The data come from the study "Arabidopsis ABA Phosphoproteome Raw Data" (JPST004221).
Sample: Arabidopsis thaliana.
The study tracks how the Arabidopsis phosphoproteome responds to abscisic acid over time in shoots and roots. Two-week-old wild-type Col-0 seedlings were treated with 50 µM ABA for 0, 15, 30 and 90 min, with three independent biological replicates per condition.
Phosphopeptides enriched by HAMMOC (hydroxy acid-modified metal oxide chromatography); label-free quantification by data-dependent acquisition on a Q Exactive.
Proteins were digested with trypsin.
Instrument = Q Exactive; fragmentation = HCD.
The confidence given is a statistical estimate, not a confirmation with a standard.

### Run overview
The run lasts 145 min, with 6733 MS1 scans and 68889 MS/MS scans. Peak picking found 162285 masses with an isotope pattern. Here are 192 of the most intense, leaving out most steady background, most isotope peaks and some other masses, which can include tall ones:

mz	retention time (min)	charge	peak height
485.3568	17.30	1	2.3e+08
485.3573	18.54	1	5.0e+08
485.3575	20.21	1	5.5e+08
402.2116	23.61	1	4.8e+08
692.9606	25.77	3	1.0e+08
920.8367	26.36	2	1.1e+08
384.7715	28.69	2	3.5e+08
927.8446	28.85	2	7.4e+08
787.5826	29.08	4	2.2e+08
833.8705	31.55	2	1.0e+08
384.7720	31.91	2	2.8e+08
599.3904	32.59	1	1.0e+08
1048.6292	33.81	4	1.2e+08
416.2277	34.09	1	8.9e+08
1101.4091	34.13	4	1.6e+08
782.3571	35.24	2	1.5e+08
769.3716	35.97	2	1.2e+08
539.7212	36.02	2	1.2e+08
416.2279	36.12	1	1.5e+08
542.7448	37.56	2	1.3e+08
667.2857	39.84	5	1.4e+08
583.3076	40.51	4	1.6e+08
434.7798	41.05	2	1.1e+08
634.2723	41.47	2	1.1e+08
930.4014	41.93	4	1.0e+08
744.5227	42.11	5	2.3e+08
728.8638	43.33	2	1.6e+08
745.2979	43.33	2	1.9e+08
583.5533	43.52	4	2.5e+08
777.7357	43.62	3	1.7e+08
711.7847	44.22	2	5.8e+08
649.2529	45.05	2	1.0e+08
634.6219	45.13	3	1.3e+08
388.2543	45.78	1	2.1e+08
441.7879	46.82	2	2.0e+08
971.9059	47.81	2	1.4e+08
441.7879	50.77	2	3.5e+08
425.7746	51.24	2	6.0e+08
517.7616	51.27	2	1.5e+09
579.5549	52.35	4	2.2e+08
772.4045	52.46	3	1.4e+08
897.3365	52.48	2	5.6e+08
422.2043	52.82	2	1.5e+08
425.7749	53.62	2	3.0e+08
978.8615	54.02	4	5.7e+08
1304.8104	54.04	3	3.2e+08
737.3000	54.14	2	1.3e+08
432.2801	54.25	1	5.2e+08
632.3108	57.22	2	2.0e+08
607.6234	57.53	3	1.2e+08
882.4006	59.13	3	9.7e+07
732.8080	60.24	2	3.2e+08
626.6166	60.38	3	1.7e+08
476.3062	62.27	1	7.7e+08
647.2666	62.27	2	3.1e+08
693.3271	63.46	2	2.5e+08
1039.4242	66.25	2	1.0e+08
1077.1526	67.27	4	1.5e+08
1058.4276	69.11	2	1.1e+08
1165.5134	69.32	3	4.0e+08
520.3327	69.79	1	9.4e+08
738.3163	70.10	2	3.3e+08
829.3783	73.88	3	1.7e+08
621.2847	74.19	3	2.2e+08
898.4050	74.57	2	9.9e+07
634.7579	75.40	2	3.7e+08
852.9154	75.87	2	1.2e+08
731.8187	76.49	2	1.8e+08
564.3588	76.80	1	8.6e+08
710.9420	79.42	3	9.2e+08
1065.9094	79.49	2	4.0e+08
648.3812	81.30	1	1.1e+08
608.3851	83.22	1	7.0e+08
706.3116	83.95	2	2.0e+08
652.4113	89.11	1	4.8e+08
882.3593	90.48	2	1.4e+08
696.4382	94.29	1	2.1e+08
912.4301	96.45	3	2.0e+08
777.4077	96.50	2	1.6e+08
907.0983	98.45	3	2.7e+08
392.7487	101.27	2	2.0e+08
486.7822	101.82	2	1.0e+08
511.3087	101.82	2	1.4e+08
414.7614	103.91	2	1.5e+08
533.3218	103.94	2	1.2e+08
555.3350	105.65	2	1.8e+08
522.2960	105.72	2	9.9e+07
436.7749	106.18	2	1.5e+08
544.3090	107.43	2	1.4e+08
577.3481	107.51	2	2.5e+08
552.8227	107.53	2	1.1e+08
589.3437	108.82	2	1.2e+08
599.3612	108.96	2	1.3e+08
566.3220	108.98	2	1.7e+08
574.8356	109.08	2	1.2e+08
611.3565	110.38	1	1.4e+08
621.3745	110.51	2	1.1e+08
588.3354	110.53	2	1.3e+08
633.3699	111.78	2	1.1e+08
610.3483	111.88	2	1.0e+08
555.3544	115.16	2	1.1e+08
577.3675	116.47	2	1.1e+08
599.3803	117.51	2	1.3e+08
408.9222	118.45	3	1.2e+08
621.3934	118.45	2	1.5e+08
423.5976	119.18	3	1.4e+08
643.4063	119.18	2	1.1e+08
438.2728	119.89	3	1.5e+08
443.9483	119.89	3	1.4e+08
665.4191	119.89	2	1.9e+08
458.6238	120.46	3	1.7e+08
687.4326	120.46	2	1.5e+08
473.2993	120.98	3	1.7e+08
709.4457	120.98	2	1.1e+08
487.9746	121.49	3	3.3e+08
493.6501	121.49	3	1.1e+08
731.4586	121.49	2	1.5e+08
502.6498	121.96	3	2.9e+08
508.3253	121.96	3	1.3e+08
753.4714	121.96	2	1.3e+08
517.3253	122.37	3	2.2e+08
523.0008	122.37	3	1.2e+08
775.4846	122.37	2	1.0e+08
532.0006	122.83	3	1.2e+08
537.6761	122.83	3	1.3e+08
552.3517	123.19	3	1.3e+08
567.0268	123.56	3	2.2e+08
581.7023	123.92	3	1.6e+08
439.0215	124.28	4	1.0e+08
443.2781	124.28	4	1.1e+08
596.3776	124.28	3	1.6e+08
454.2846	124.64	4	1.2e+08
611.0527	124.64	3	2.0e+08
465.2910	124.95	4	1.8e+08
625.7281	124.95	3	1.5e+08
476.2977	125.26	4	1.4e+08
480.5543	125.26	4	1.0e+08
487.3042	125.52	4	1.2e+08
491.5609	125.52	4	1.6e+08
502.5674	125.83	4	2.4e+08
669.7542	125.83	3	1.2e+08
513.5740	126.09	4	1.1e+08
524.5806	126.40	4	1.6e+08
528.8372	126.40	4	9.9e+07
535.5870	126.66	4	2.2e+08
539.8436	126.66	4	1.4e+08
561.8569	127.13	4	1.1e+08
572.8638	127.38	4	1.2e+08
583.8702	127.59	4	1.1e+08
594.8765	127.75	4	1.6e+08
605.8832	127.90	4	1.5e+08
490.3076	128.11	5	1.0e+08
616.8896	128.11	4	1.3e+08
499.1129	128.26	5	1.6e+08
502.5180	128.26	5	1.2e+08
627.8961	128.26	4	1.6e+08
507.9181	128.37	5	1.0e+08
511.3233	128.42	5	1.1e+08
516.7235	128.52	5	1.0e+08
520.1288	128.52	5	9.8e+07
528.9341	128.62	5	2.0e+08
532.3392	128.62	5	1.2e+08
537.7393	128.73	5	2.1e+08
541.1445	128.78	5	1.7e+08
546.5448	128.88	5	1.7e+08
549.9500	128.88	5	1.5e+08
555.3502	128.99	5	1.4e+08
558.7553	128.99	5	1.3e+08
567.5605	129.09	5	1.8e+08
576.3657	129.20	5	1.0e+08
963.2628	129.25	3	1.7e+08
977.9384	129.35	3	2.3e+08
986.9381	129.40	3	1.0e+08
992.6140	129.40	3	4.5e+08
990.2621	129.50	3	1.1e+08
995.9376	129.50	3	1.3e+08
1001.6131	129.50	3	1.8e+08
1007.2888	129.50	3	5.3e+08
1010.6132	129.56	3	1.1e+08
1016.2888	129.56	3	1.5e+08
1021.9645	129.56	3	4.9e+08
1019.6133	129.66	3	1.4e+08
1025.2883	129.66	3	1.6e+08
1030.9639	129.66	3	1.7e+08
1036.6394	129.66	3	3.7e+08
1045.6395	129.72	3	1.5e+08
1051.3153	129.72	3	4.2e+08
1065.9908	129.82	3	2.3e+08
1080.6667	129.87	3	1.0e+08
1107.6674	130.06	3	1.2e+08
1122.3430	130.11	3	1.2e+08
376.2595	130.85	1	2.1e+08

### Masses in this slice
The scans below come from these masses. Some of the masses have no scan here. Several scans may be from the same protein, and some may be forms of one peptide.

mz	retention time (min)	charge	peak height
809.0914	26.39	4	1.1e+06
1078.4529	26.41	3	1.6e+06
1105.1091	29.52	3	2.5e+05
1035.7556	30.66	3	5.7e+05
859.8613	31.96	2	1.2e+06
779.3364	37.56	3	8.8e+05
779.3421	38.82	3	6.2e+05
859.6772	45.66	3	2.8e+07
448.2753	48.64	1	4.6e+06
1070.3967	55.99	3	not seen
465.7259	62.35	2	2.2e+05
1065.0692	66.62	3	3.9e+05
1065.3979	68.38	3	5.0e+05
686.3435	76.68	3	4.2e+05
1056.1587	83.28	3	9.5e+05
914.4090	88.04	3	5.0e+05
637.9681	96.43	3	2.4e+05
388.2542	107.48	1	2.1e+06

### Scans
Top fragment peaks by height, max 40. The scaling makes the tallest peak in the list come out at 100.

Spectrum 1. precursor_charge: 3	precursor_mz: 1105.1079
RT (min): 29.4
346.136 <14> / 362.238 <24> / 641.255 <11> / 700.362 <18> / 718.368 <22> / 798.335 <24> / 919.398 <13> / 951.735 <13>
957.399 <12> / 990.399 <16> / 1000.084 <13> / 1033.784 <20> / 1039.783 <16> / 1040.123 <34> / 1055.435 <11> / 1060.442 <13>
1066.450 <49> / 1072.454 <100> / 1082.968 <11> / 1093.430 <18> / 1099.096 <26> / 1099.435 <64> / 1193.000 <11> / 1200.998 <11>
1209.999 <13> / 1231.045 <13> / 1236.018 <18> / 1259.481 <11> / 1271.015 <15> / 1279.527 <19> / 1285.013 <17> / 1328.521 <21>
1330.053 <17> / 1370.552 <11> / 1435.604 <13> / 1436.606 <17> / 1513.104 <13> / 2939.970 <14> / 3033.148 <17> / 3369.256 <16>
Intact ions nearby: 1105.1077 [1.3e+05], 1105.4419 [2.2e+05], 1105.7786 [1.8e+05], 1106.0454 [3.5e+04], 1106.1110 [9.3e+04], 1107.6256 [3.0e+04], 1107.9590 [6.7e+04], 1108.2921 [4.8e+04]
Match: GGSSGPNTSSSNNNVEEEDRVGSSS[Phospho]PGS[Phospho]DSKK (prob. 0.15); or GGSSGPNTSSS[Phospho]NNNVEEEDRVGSSS[Phospho]PGSDSKK (prob. 0.10); or GGSSGPNTSSSNNNVEEEDRVGS[Phospho]SS[Phospho]PGSDSKK (prob. 0.10); or GGSSGPNTSSSNNNVEEEDRVGSS[Phospho]S[Phospho]PGSDSKK (prob. 0.05); or another sequence or form (prob. 0.60)
The site of the modification is ambiguous.
Protein: Transcription factor LUX (LUX, Q9SNB4), if the peptide is right
What each peak is (top candidate): {"b_5": 346.136, "y_3": 362.238, "b_8-NH3": 641.255, "y_7-H3PO4": 700.362, "y_7": 798.335, "precursor-H3PO4+++": 1072.454, "precursor-H2O+++": 1099.096, "precursor-NH3+++": 1099.435, "y_23-H3PO4++": 1236.018, "y_24-H3PO4++": 1279.527, "y_23++": 1285.013, "y_24++": 1328.521, "y_25-H3PO4++": 1330.053, "y_27-H3PO4++": 1435.604, "y_28++": 1513.104}

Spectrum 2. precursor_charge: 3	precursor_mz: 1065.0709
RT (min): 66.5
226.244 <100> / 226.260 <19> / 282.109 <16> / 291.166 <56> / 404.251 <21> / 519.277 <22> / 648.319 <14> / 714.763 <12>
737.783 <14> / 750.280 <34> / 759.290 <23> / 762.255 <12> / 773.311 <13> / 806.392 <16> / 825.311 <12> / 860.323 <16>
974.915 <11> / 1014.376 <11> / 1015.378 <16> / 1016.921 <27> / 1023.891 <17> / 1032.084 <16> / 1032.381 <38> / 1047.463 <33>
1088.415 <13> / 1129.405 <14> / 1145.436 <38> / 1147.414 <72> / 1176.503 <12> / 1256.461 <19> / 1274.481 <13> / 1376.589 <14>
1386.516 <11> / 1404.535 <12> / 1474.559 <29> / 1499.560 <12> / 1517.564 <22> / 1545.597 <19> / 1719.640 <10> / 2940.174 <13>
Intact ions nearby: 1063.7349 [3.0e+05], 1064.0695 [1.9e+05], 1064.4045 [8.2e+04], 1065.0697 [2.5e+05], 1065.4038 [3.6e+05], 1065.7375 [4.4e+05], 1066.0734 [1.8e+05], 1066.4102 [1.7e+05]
Match: TSNGDGDDGGGVDPDSAMAAEEGDS[Phospho]GTEDLSGK (prob. 0.90)
Protein: Transcription factor LUX (LUX, Q9SNB4)
What each peak is: {"y_3": 291.166, "y_4": 404.251, "y_5": 519.277, "y_6": 648.319, "y_14++": 737.783, "b_8": 762.255, "y_8": 806.392, "y_20-H3PO4++": 974.915, "b_12-H2O": 1014.376, "y_20++": 1023.891, "b_12": 1032.381, "y_11-H3PO4": 1047.463, "y_10": 1088.415, "b_13-H2O": 1129.405, "y_11": 1145.436, "b_13": 1147.414, "y_12-H3PO4": 1176.503, "y_12-H2O": 1256.461, "y_12": 1274.481, "y_14-H3PO4": 1376.589, "y_14": 1474.559, "b_17-H2O": 1499.560, "b_17": 1517.564, "y_15": 1545.597, "b_19": 1719.640}

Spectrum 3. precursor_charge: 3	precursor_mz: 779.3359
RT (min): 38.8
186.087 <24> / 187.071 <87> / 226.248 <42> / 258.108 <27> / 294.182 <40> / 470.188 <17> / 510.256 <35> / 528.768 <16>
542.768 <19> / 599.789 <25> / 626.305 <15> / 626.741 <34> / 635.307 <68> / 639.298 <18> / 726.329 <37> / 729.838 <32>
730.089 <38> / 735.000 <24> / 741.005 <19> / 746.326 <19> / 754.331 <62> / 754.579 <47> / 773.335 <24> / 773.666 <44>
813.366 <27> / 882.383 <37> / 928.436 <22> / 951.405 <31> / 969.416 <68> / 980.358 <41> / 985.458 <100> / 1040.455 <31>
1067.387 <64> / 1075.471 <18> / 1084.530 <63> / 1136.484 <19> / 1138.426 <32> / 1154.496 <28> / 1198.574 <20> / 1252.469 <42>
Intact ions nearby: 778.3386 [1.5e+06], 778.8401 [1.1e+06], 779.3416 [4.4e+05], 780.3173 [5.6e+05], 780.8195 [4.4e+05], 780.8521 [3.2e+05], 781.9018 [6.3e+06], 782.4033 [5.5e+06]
Match: GEATEKPSGAGVNASS[Phospho]SSESEFK (prob. 0.55); or GEATEKPSGAGVNASSS[Phospho]SESEFK (prob. 0.35); or GEATEKPSGAGVNASSSS[Phospho]ESEFK (prob. 0.05)
The site of the modification is ambiguous.
Protein: Phosphatidylinositol 3,4,5-trisphosphate 3-phosphatase and protein-tyrosine-phosphatase PTEN2A (PTEN2A, Q9LT75)
What each peak is (top candidate): {"internal-NA": 186.087, "b_2": 187.071, "b_3": 258.108, "y_2": 294.182, "b_5-H2O": 470.188, "y_4": 510.256, "b_12++": 542.768, "b_13++": 599.789, "b_14-H2O++": 626.305, "y_11++": 626.741, "b_14++": 635.307, "y_5": 639.298, "y_6": 726.329, "precursor-H2O+++": 773.335, "precursor-NH3+++": 773.666, "y_7": 813.366, "y_8-H3PO4": 882.383, "b_10": 928.436, "y_9-H3PO4": 969.416, "y_8": 980.358, "b_11": 985.458, "y_10-H3PO4": 1040.455, "y_9": 1067.387, "y_21++": 1075.471, "b_12": 1084.530, "y_10": 1138.426, "y_11-H3PO4": 1154.496, "b_13": 1198.574, "y_11": 1252.469}

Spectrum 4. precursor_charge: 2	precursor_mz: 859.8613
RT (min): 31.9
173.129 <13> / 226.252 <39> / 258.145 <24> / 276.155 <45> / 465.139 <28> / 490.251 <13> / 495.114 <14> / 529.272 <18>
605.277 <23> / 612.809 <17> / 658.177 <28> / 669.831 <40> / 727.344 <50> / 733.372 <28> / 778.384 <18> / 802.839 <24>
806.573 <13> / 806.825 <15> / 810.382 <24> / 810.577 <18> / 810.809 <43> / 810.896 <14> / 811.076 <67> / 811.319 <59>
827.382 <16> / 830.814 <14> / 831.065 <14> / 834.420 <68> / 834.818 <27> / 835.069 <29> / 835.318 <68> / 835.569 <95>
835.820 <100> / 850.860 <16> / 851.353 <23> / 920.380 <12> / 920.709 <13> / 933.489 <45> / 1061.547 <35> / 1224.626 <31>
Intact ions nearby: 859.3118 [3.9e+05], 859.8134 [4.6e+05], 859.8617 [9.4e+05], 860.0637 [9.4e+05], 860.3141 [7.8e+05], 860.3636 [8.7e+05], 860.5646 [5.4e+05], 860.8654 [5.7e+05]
Match: NC[Trioxidation]DNYQVTKDDVEK (prob. 0.90)
Protein: Aconitate hydratase 2, mitochondrial (ACO2, Q94A28)
What each peak is: {"y_2-H2O": 258.145, "y_2": 276.155, "y_4": 490.251, "b_4": 495.114, "y_5": 605.277, "y_10++": 612.809, "b_5": 658.177, "y_11++": 669.831, "y_12++": 727.344, "y_6": 733.372, "y_13++": 802.839, "y_7": 834.420, "precursor-H2O++": 850.860, "precursor-NH3++": 851.353, "y_8": 933.489, "y_9": 1061.547}

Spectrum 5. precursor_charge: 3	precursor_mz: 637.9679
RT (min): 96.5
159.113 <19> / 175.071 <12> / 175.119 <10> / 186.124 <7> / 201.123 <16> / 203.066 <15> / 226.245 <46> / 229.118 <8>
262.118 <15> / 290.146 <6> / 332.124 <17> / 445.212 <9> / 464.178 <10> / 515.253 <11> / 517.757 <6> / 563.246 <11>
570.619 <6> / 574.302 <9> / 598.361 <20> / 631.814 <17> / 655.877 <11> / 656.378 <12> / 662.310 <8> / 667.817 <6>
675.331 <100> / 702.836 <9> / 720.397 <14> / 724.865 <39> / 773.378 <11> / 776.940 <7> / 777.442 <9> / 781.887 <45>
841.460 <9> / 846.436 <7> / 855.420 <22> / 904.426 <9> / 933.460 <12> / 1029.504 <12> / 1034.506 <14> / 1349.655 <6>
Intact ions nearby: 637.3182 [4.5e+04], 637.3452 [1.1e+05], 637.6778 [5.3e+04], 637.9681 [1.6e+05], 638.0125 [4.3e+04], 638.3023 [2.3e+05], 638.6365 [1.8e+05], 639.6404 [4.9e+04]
Match: DSFNVSDLTSALKDEDR (prob. 0.99)
Protein: Nucleosome assembly protein 1;3 (NAP1;3, Q94K07)
What each peak is: {"a_2": 175.071, "y_1": 175.119, "internal-DL-CO": 201.123, "b_2": 203.066, "internal-DL": 229.118, "internal-FN": 262.118, "y_2": 290.146, "b_3-H2O": 332.124, "b_4": 464.178, "y_9++": 517.757, "b_5": 563.246, "y_15+++": 570.619, "y_10++": 574.302, "y_11++": 631.814, "y_5": 662.310, "y_12++": 675.331, "y_13++": 724.865, "y_14-NH3++": 773.378, "y_14++": 781.887, "y_7": 846.436, "y_15++": 855.420, "y_8": 933.460, "y_9": 1034.506, "y_12": 1349.655}

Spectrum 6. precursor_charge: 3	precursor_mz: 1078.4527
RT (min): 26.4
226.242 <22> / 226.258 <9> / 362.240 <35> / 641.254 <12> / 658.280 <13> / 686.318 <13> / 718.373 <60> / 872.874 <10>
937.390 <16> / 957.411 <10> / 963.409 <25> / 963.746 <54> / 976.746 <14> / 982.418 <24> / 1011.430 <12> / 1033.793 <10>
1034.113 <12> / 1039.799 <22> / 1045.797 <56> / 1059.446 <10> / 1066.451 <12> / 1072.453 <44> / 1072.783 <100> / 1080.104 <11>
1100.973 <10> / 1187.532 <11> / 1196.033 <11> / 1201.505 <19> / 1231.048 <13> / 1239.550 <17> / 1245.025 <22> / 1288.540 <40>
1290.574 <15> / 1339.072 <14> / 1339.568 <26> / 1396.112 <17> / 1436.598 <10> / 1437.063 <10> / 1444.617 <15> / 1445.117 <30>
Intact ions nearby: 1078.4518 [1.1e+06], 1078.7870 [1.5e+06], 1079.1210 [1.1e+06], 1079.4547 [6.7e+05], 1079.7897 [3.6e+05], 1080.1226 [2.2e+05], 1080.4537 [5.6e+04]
Match: GGSSGPNTSSSNNNVEEEDRVGSSS[Phospho]PGSDSKK (prob. 0.70); or GGSSGPNTSSSNNNVEEEDRVGS[Phospho]SSPGSDSKK (prob. 0.10); or GGSSGPNTSSSNNNVEEEDRVGSS[Phospho]SPGSDSKK (prob. 0.10)
The site of the modification is ambiguous.
Protein: Transcription factor LUX (LUX, Q9SNB4)
What each peak is (top candidate): {"y_3": 362.240, "b_8-NH3": 641.254, "b_8": 658.280, "y_13++": 686.318, "y_7": 718.373, "y_16++": 872.874, "y_17++": 937.390, "y_29+++": 1011.430, "precursor-H3PO4+++": 1045.797, "y_10": 1059.446, "precursor-H2O+++": 1072.453, "precursor-NH3+++": 1072.783, "y_20++": 1100.973, "y_23-H3PO4++": 1196.033, "y_22++": 1201.505, "y_24-H3PO4++": 1239.550, "y_23++": 1245.025, "y_24++": 1288.540, "y_25++": 1339.072, "y_25++ isotope": 1339.568, "y_27++": 1444.617, "y_27++ isotope": 1445.117}

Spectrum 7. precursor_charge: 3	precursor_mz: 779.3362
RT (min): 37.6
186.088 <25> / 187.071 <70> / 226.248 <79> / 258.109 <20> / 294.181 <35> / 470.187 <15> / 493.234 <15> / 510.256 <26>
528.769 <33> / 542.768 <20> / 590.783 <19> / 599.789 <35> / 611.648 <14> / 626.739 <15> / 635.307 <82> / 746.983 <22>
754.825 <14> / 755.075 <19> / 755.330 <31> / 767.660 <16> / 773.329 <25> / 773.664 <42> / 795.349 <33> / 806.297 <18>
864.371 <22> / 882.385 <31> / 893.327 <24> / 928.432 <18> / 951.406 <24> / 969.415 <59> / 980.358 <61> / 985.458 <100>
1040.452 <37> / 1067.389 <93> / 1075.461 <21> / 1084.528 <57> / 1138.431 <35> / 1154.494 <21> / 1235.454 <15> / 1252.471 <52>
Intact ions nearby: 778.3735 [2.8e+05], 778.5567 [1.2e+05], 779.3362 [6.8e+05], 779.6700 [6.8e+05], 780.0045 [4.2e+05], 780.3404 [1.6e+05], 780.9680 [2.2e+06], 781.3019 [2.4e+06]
Match: GEATEKPSGAGVNASSSS[Phospho]ESEFK (prob. 0.80); or GEATEKPSGAGVNASSSSES[Phospho]EFK (prob. 0.10); or GEATEKPSGAGVNASSS[Phospho]SESEFK (prob. 0.05)
The site of the modification is ambiguous.
Protein: Phosphatidylinositol 3,4,5-trisphosphate 3-phosphatase and protein-tyrosine-phosphatase PTEN2A (PTEN2A, Q9LT75)
What each peak is (top candidate): {"internal-NA": 186.088, "b_2": 187.071, "b_3": 258.109, "y_2": 294.181, "b_5-H2O": 470.187, "b_11++": 493.234, "y_4": 510.256, "b_12++": 542.768, "b_13-H2O++": 590.783, "b_13++": 599.789, "y_11++": 626.739, "b_14++": 635.307, "precursor-H2O+++": 773.329, "precursor-NH3+++": 773.664, "y_7-H3PO4": 795.349, "y_6": 806.297, "y_8-H3PO4": 882.385, "y_7": 893.327, "b_10": 928.432, "y_9-H3PO4": 969.415, "y_8": 980.358, "b_11": 985.458, "y_10-H3PO4": 1040.452, "y_9": 1067.389, "y_21++": 1075.461, "b_12": 1084.528, "y_10": 1138.431, "y_11-H3PO4": 1154.494, "y_11-NH3": 1235.454, "y_11": 1252.471}

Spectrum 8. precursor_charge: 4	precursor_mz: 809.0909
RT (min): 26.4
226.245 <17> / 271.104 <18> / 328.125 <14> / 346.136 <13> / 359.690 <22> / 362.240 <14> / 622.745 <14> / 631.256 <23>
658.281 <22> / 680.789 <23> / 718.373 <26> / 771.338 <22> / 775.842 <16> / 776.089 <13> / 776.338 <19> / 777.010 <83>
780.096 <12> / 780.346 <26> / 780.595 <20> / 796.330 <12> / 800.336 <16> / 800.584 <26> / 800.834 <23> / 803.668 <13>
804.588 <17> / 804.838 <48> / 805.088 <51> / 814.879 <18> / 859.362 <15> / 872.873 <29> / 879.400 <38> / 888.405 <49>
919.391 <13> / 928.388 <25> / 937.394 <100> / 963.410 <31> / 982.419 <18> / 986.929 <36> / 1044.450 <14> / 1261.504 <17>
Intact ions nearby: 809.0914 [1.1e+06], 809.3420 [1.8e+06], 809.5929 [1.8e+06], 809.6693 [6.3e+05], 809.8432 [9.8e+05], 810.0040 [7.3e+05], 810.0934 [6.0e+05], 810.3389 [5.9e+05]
Match: GGSSGPNTSSSNNNVEEEDRVGSSS[Phospho]PGSDSKK (prob. 0.60); or GGSSGPNTSSSNNNVEEEDRVGS[Phospho]SSPGSDSKK (prob. 0.15); or GGSSGPNTSSSNNNVEEEDRVGSS[Phospho]SPGSDSKK (prob. 0.15)
The site of the modification is ambiguous.
Protein: Transcription factor LUX (LUX, Q9SNB4)
What each peak is (top candidate): {"b_4-H2O": 271.104, "b_5-H2O": 328.125, "b_5": 346.136, "y_7++": 359.690, "y_3": 362.240, "b_8": 658.281, "y_7": 718.373, "precursor-H2O++++": 804.588, "precursor-NH3++++": 804.838, "precursor-NH3++++ isotope": 805.088, "y_24+++": 859.362, "y_16++": 872.873, "y_17-H3PO4++": 888.405, "y_17-H2O++": 928.388, "y_17++": 937.394, "y_27+++": 963.410, "y_28+++": 982.419, "y_18++": 986.929, "b_14": 1261.504}

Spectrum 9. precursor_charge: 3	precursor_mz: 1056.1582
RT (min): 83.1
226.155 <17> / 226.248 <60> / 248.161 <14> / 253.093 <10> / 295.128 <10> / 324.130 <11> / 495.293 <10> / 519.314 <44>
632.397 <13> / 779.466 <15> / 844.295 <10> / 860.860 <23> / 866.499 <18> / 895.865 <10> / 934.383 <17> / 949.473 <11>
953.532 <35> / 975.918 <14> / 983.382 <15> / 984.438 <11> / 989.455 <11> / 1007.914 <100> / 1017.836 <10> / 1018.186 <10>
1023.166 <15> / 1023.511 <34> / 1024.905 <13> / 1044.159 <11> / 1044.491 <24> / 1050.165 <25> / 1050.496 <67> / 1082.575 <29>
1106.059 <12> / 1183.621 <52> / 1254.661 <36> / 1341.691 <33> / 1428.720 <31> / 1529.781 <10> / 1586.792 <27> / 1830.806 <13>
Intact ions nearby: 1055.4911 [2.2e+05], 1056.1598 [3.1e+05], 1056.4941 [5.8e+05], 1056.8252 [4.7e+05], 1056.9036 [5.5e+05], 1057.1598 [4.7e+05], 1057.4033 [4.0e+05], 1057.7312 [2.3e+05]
Match: LSPKS[Phospho]PQTNDTTTEGTSSATESSFIGTITK (prob. 0.45); or LS[Phospho]PKSPQTNDTTTEGTSSATESSFIGTITK (prob. 0.30); or another sequence or form (prob. 0.25)
The site of the modification is ambiguous.
Protein: Phosphatidylinositol 3,4,5-trisphosphate 3-phosphatase and protein-tyrosine-phosphatase PTEN2A (PTEN2A, Q9LT75), if the peptide is right
What each peak is (top candidate): {"internal-PK": 226.155, "y_2": 248.161, "b_5-H3PO4": 495.293, "y_5": 519.314, "y_6": 632.397, "y_7": 779.466, "y_8": 866.499, "y_9": 953.532, "y_28+++": 989.455, "precursor-H3PO4+++": 1023.511, "precursor-H2O+++": 1050.165, "precursor-H2O+++ isotope": 1050.496, "y_10": 1082.575, "y_11": 1183.621, "y_12": 1254.661, "y_13": 1341.691, "y_14": 1428.720, "y_15": 1529.781, "y_16": 1586.792}

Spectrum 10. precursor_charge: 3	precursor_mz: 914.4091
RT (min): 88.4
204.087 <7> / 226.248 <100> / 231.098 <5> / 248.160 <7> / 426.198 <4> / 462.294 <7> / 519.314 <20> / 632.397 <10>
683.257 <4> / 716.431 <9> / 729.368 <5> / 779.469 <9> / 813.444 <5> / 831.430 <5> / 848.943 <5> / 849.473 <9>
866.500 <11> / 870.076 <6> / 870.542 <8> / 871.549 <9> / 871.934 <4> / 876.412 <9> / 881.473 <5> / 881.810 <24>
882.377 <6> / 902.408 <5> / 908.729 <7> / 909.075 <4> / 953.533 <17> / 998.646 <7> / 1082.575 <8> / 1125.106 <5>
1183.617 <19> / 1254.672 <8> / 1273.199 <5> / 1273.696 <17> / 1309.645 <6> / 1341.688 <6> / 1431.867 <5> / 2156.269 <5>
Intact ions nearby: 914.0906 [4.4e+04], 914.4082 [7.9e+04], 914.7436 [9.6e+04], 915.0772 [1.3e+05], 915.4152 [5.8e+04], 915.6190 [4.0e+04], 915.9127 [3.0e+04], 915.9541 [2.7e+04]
Match: S[Phospho]PQTNDTTTEGTSSATESSFIGTITK (prob. 0.65); or another sequence or form (prob. 0.35)
Protein: Phosphatidylinositol 3,4,5-trisphosphate 3-phosphatase and protein-tyrosine-phosphatase PTEN2A (PTEN2A, Q9LT75), if the peptide is right
What each peak is: {"y_2": 248.160, "y_4": 462.294, "y_5": 519.314, "y_6": 632.397, "y_7": 779.469, "y_8-NH3": 849.473, "y_8": 866.500, "precursor-NH3+++": 908.729, "y_9": 953.533, "y_10": 1082.575, "y_11": 1183.617, "y_12": 1254.672, "y_13": 1341.688}

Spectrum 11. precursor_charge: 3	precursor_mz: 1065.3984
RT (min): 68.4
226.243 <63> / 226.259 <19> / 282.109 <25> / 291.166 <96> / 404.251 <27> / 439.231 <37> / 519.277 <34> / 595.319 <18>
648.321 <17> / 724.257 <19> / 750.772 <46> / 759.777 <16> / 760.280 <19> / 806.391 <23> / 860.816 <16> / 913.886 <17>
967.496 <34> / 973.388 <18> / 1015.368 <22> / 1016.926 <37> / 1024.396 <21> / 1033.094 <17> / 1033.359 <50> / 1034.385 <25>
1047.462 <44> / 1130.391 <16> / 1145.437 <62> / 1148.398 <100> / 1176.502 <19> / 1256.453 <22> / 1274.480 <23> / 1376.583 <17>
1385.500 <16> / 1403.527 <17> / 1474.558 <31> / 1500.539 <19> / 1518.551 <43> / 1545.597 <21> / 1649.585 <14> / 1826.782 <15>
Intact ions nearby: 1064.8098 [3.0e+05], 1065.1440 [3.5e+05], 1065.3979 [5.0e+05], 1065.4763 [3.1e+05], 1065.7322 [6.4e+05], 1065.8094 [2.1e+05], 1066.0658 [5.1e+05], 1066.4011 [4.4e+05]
Compared with scan 2, the neutral mass is about 0.98 Da heavier. The peaks in common include that scan's y_4, y_5, y_6, y_8, y_11, y_12, y_14 and y_15. Shifted by that mass: that scan's b_13 to 1148.398, b_17 to 1518.551.
Match: TSN[Deamidated]GDGDDGGGVDPDSAMAAEEGDS[Phospho]GTEDLSGK (prob. 0.90)
Protein: Transcription factor LUX (LUX, Q9SNB4)
What each peak is: {"y_3": 291.166, "y_4": 404.251, "y_5": 519.277, "y_6": 648.321, "y_8": 806.391, "y_9": 973.388, "b_12-H2O": 1015.368, "y_11-H3PO4": 1047.462, "b_13-H2O": 1130.391, "y_11": 1145.437, "b_13": 1148.398, "y_12-H3PO4": 1176.502, "y_12": 1274.480, "y_14-H3PO4": 1376.583, "y_13-H2O": 1385.500, "y_13": 1403.527, "y_14": 1474.558, "b_17-H2O": 1500.539, "b_17": 1518.551, "y_15": 1545.597, "b_18": 1649.585}

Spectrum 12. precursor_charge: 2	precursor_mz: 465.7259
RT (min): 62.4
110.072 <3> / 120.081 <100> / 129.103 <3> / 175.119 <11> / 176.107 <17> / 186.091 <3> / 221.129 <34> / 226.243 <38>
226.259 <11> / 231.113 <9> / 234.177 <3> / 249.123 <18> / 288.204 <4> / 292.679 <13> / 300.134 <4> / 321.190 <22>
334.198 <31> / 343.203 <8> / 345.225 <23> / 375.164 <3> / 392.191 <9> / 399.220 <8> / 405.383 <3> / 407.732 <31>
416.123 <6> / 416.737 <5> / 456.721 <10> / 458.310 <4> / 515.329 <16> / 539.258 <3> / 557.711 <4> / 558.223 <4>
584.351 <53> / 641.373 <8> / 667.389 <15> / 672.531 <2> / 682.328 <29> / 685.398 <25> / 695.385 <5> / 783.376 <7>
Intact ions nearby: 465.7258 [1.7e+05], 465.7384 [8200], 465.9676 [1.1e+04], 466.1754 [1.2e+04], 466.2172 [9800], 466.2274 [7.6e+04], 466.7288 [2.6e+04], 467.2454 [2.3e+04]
Match: FTS[Phospho]GLGIR (prob. 0.99)
Protein: Phosphatidylinositol 3,4,5-trisphosphate 3-phosphatase and protein-tyrosine-phosphatase PTEN2A (PTEN2A, Q9LT75)
What each peak is: {"imm F": 120.081, "y_1": 175.119, "a_2": 221.129, "b_2-H2O": 231.113, "b_2": 249.123, "y_2": 288.204, "y_6-H3PO4++": 292.679, "y_7-H3PO4++": 343.203, "y_3": 345.225, "b_4-H3PO4": 375.164, "y_7++": 392.191, "b_3": 416.123, "precursor-H3PO4++": 416.737, "precursor-H2O++": 456.721, "y_4": 458.310, "y_5": 515.329, "y_6-H3PO4": 584.351, "y_6": 682.328, "y_7-H3PO4": 685.398, "y_7": 783.376}

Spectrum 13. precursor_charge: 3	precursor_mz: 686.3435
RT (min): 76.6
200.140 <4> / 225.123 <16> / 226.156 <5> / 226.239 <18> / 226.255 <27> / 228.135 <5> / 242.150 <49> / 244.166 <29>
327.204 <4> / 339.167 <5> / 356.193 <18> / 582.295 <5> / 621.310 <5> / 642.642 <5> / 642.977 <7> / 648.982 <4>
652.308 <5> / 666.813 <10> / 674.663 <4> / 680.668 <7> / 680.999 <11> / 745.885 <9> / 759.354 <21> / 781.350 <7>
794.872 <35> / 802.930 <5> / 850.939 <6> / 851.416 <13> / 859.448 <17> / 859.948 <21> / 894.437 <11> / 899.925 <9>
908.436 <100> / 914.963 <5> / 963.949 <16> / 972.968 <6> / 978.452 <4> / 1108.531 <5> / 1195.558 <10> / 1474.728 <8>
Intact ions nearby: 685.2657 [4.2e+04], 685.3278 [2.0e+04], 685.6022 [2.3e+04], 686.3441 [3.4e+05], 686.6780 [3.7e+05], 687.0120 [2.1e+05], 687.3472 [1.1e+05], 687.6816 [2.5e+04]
Match: LQNLAGQHSDVLENLT[Phospho]PK (prob. 0.99)
Protein: Nucleosome assembly protein 1;3 (NAP1;3, Q94K07)
What each peak is: {"internal-NL-CO": 200.140, "b_2-NH3": 225.123, "y_2-H2O": 226.156, "internal-NL": 228.135, "b_2": 242.150, "y_2": 244.166, "y_3-H3PO4": 327.204, "b_3-NH3": 339.167, "b_3": 356.193, "b_11++": 582.295, "y_5": 652.308, "y_11++": 666.813, "precursor-NH3+++": 680.668, "precursor-NH3+++ isotope": 680.999, "y_14-H3PO4++": 745.885, "y_13++": 759.354, "y_6": 781.350, "y_14++": 794.872, "y_15++": 851.416, "y_16-H3PO4++": 859.448, "y_16-H3PO4++ isotope": 859.948, "y_7": 894.437, "y_16-NH3++": 899.925, "y_16++": 908.436, "y_17-NH3++": 963.949, "y_9": 1108.531, "y_10": 1195.558}

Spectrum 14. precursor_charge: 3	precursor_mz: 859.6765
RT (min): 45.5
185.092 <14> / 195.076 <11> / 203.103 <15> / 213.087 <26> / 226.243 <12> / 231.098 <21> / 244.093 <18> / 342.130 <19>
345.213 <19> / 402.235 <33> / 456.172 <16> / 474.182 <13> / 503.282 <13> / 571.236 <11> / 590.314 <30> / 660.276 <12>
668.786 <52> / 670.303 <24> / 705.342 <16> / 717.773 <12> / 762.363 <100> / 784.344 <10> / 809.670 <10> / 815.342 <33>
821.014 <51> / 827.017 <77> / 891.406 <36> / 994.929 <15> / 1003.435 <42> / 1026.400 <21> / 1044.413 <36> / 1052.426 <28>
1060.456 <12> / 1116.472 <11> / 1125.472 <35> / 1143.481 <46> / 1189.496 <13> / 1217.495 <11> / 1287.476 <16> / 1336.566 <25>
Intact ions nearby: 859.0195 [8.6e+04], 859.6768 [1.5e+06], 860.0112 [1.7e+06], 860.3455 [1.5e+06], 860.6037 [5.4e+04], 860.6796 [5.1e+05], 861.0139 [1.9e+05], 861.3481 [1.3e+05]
Match: ETENPDKDDVFS[Phospho]DNEGDSTGPTK (prob. 0.99)
Protein: Phosphatidylinositol 3,4,5-trisphosphate 3-phosphatase and protein-tyrosine-phosphatase PTEN2A (PTEN2A, Q9LT75)
What each peak is: {"a_2": 203.103, "b_2-H2O": 213.087, "b_2": 231.098, "internal-EN": 244.093, "b_3-H2O": 342.130, "y_3": 345.213, "y_4": 402.235, "b_4-H2O": 456.172, "b_4": 474.182, "y_5": 503.282, "b_5": 571.236, "y_6": 590.314, "y_13-H3PO4++": 668.786, "internal-PDKDDV": 670.303, "y_7": 705.342, "y_13++": 717.773, "y_8": 762.363, "precursor-H3PO4+++": 827.017, "y_9": 891.406, "y_19-H3PO4++": 1003.435, "b_9-H2O": 1026.400, "b_9": 1044.413, "y_19++": 1052.426, "y_20-H3PO4++": 1060.456, "b_10-H2O": 1125.472, "b_10": 1143.481, "y_12-H3PO4": 1189.496, "y_12": 1287.476, "y_13-H3PO4": 1336.566}

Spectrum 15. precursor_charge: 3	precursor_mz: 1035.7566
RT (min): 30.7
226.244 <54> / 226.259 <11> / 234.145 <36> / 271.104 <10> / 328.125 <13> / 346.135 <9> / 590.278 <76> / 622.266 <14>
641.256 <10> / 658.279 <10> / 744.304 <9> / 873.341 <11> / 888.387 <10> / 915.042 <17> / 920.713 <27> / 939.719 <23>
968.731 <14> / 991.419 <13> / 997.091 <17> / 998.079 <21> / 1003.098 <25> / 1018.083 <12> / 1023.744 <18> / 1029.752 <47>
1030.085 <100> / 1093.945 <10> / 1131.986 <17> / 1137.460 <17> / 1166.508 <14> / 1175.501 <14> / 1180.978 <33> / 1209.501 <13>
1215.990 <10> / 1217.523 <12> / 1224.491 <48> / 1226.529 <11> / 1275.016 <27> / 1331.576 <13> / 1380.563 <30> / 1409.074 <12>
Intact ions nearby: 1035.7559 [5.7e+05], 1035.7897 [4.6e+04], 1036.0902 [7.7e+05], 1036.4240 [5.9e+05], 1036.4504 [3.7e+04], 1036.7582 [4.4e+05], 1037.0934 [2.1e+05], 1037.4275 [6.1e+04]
Match: GGSSGPNTSSSNNNVEEEDRVGSSS[Phospho]PGSDSK (prob. 0.60); or GGSSGPNTSSSNNNVEEEDRVGS[Phospho]SSPGSDSK (prob. 0.15); or GGSSGPNTSSSNNNVEEEDRVGSS[Phospho]SPGSDSK (prob. 0.15)
The site of the modification is ambiguous.
Protein: Transcription factor LUX (LUX, Q9SNB4)
What each peak is (top candidate): {"y_2": 234.145, "b_4-H2O": 271.104, "b_5-H2O": 328.125, "b_5": 346.135, "y_6": 590.278, "y_12++": 622.266, "b_8-NH3": 641.256, "b_8": 658.279, "y_14++": 744.304, "y_16++": 873.341, "y_28+++": 968.731, "precursor-H3PO4+++": 1003.098, "precursor-H2O+++": 1029.752, "precursor-NH3+++": 1030.085, "y_20++": 1093.945, "y_22-H3PO4++": 1131.986, "y_21++": 1137.460, "y_23-H3PO4++": 1175.501, "y_22++": 1180.978, "b_25-H3PO4++": 1209.501, "y_23-NH3++": 1215.990, "y_23++": 1224.491, "y_24++": 1275.016, "y_26-H3PO4++": 1331.576, "y_26++": 1380.563, "y_27++": 1409.074}

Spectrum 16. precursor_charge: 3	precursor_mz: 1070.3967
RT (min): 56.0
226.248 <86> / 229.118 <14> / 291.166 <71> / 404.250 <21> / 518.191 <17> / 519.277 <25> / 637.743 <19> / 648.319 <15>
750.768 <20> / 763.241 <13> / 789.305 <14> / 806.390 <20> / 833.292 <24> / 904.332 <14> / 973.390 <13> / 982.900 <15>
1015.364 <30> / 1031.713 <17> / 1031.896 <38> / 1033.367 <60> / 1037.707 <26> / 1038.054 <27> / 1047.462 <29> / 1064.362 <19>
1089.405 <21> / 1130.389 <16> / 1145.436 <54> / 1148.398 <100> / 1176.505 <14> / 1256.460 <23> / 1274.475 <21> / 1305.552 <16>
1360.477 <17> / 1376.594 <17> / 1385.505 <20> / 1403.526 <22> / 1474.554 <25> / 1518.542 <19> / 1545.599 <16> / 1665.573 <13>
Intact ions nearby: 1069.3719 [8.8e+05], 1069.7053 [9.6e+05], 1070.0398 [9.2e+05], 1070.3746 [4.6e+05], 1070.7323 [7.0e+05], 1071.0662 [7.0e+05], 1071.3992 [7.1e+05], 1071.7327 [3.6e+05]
Compared with scan 2, this peptide measures about 15.98 Da heavier. The peaks in common include scan 2's y_4, y_5, y_6, y_8, y_11, y_12, y_14 and y_15. Shifted by that mass, divided by the ion's charge: that scan's y_20++ to 1031.896.
Match: TSNGDGDDGGGVDPDSAM[Oxidation]AAEEGDS[Phospho]GTEDLSGK (prob. 0.90)
Protein: Transcription factor LUX (LUX, Q9SNB4)
What each peak is: {"internal-DL": 229.118, "y_3": 291.166, "y_4": 404.250, "internal-PDSAM[Oxidation]": 518.191, "y_5": 519.277, "y_12++": 637.743, "y_6": 648.319, "y_8": 806.390, "y_9": 973.390, "y_20-H3PO4++": 982.900, "b_12-NH3": 1015.364, "y_20++": 1031.896, "y_11-H3PO4": 1047.462, "y_21++": 1089.405, "b_13-NH3": 1130.389, "y_11": 1145.436, "y_12-H3PO4": 1176.505, "y_12-H2O": 1256.460, "y_12": 1274.475, "y_13-H3PO4": 1305.552, "y_14-H3PO4": 1376.594, "y_13-H2O": 1385.505, "y_13": 1403.526, "y_14": 1474.554, "y_15": 1545.599}

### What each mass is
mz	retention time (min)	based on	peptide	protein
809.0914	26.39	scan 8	GGSSGPNTSSSNNNVEEEDRVGSSS[Phospho]PGSDSKK (site uncertain)	LUX
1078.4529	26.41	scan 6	GGSSGPNTSSSNNNVEEEDRVGSSS[Phospho]PGSDSKK (site uncertain)	LUX
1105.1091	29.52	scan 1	GGSSGPNTSSSNNNVEEEDRVGSSS[Phospho]PGS[Phospho]DSKK (only a guess)	LUX, if the peptide is right
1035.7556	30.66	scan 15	GGSSGPNTSSSNNNVEEEDRVGSSS[Phospho]PGSDSK (site uncertain)	LUX
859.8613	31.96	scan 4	NC[Trioxidation]DNYQVTKDDVEK	ACO2
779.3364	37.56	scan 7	GEATEKPSGAGVNASSSS[Phospho]ESEFK (site uncertain)	PTEN2A
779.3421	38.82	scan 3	GEATEKPSGAGVNASS[Phospho]SSESEFK (site uncertain)	PTEN2A
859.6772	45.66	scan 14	ETENPDKDDVFS[Phospho]DNEGDSTGPTK	PTEN2A
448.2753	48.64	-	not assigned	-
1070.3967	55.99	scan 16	TSNGDGDDGGGVDPDSAM[Oxidation]AAEEGDS[Phospho]GTEDLSGK	LUX
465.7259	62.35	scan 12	FTS[Phospho]GLGIR	PTEN2A
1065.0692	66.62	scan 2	TSNGDGDDGGGVDPDSAMAAEEGDS[Phospho]GTEDLSGK	LUX
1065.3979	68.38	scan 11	TSN[Deamidated]GDGDDGGGVDPDSAMAAEEGDS[Phospho]GTEDLSGK	LUX
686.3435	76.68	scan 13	LQNLAGQHSDVLENLT[Phospho]PK	NAP1;3
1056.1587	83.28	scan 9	LSPKS[Phospho]PQTNDTTTEGTSSATESSFIGTITK (only a guess)	PTEN2A, if the peptide is right
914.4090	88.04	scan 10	S[Phospho]PQTNDTTTEGTSSATESSFIGTITK (uncertain)	PTEN2A, if the peptide is right
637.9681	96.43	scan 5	DSFNVSDLTSALKDEDR	NAP1;3
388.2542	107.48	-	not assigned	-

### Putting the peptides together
- Scans 2, 6, 8, 11, 15 and 16: 3 peptides of Transcription factor LUX (LUX, Q9SNB4). These scans cover residues 74-105 and 108-140 of its 323 residues. Scan 1 may belong here too.
- Scans 3, 7, 12 and 14: 3 peptides of Phosphatidylinositol 3,4,5-trisphosphate 3-phosphatase and protein-tyrosine-phosphatase PTEN2A (PTEN2A, Q9LT75). These scans cover residues 82-89, 498-520 and 569-591 of its 611 residues. Scans 9 and 10 may belong here too.
- Scans 5 and 13: 2 peptides of Nucleosome assembly protein 1;3 (NAP1;3, Q94K07). These scans cover residues 6-22 and 33-50 of its 374 residues.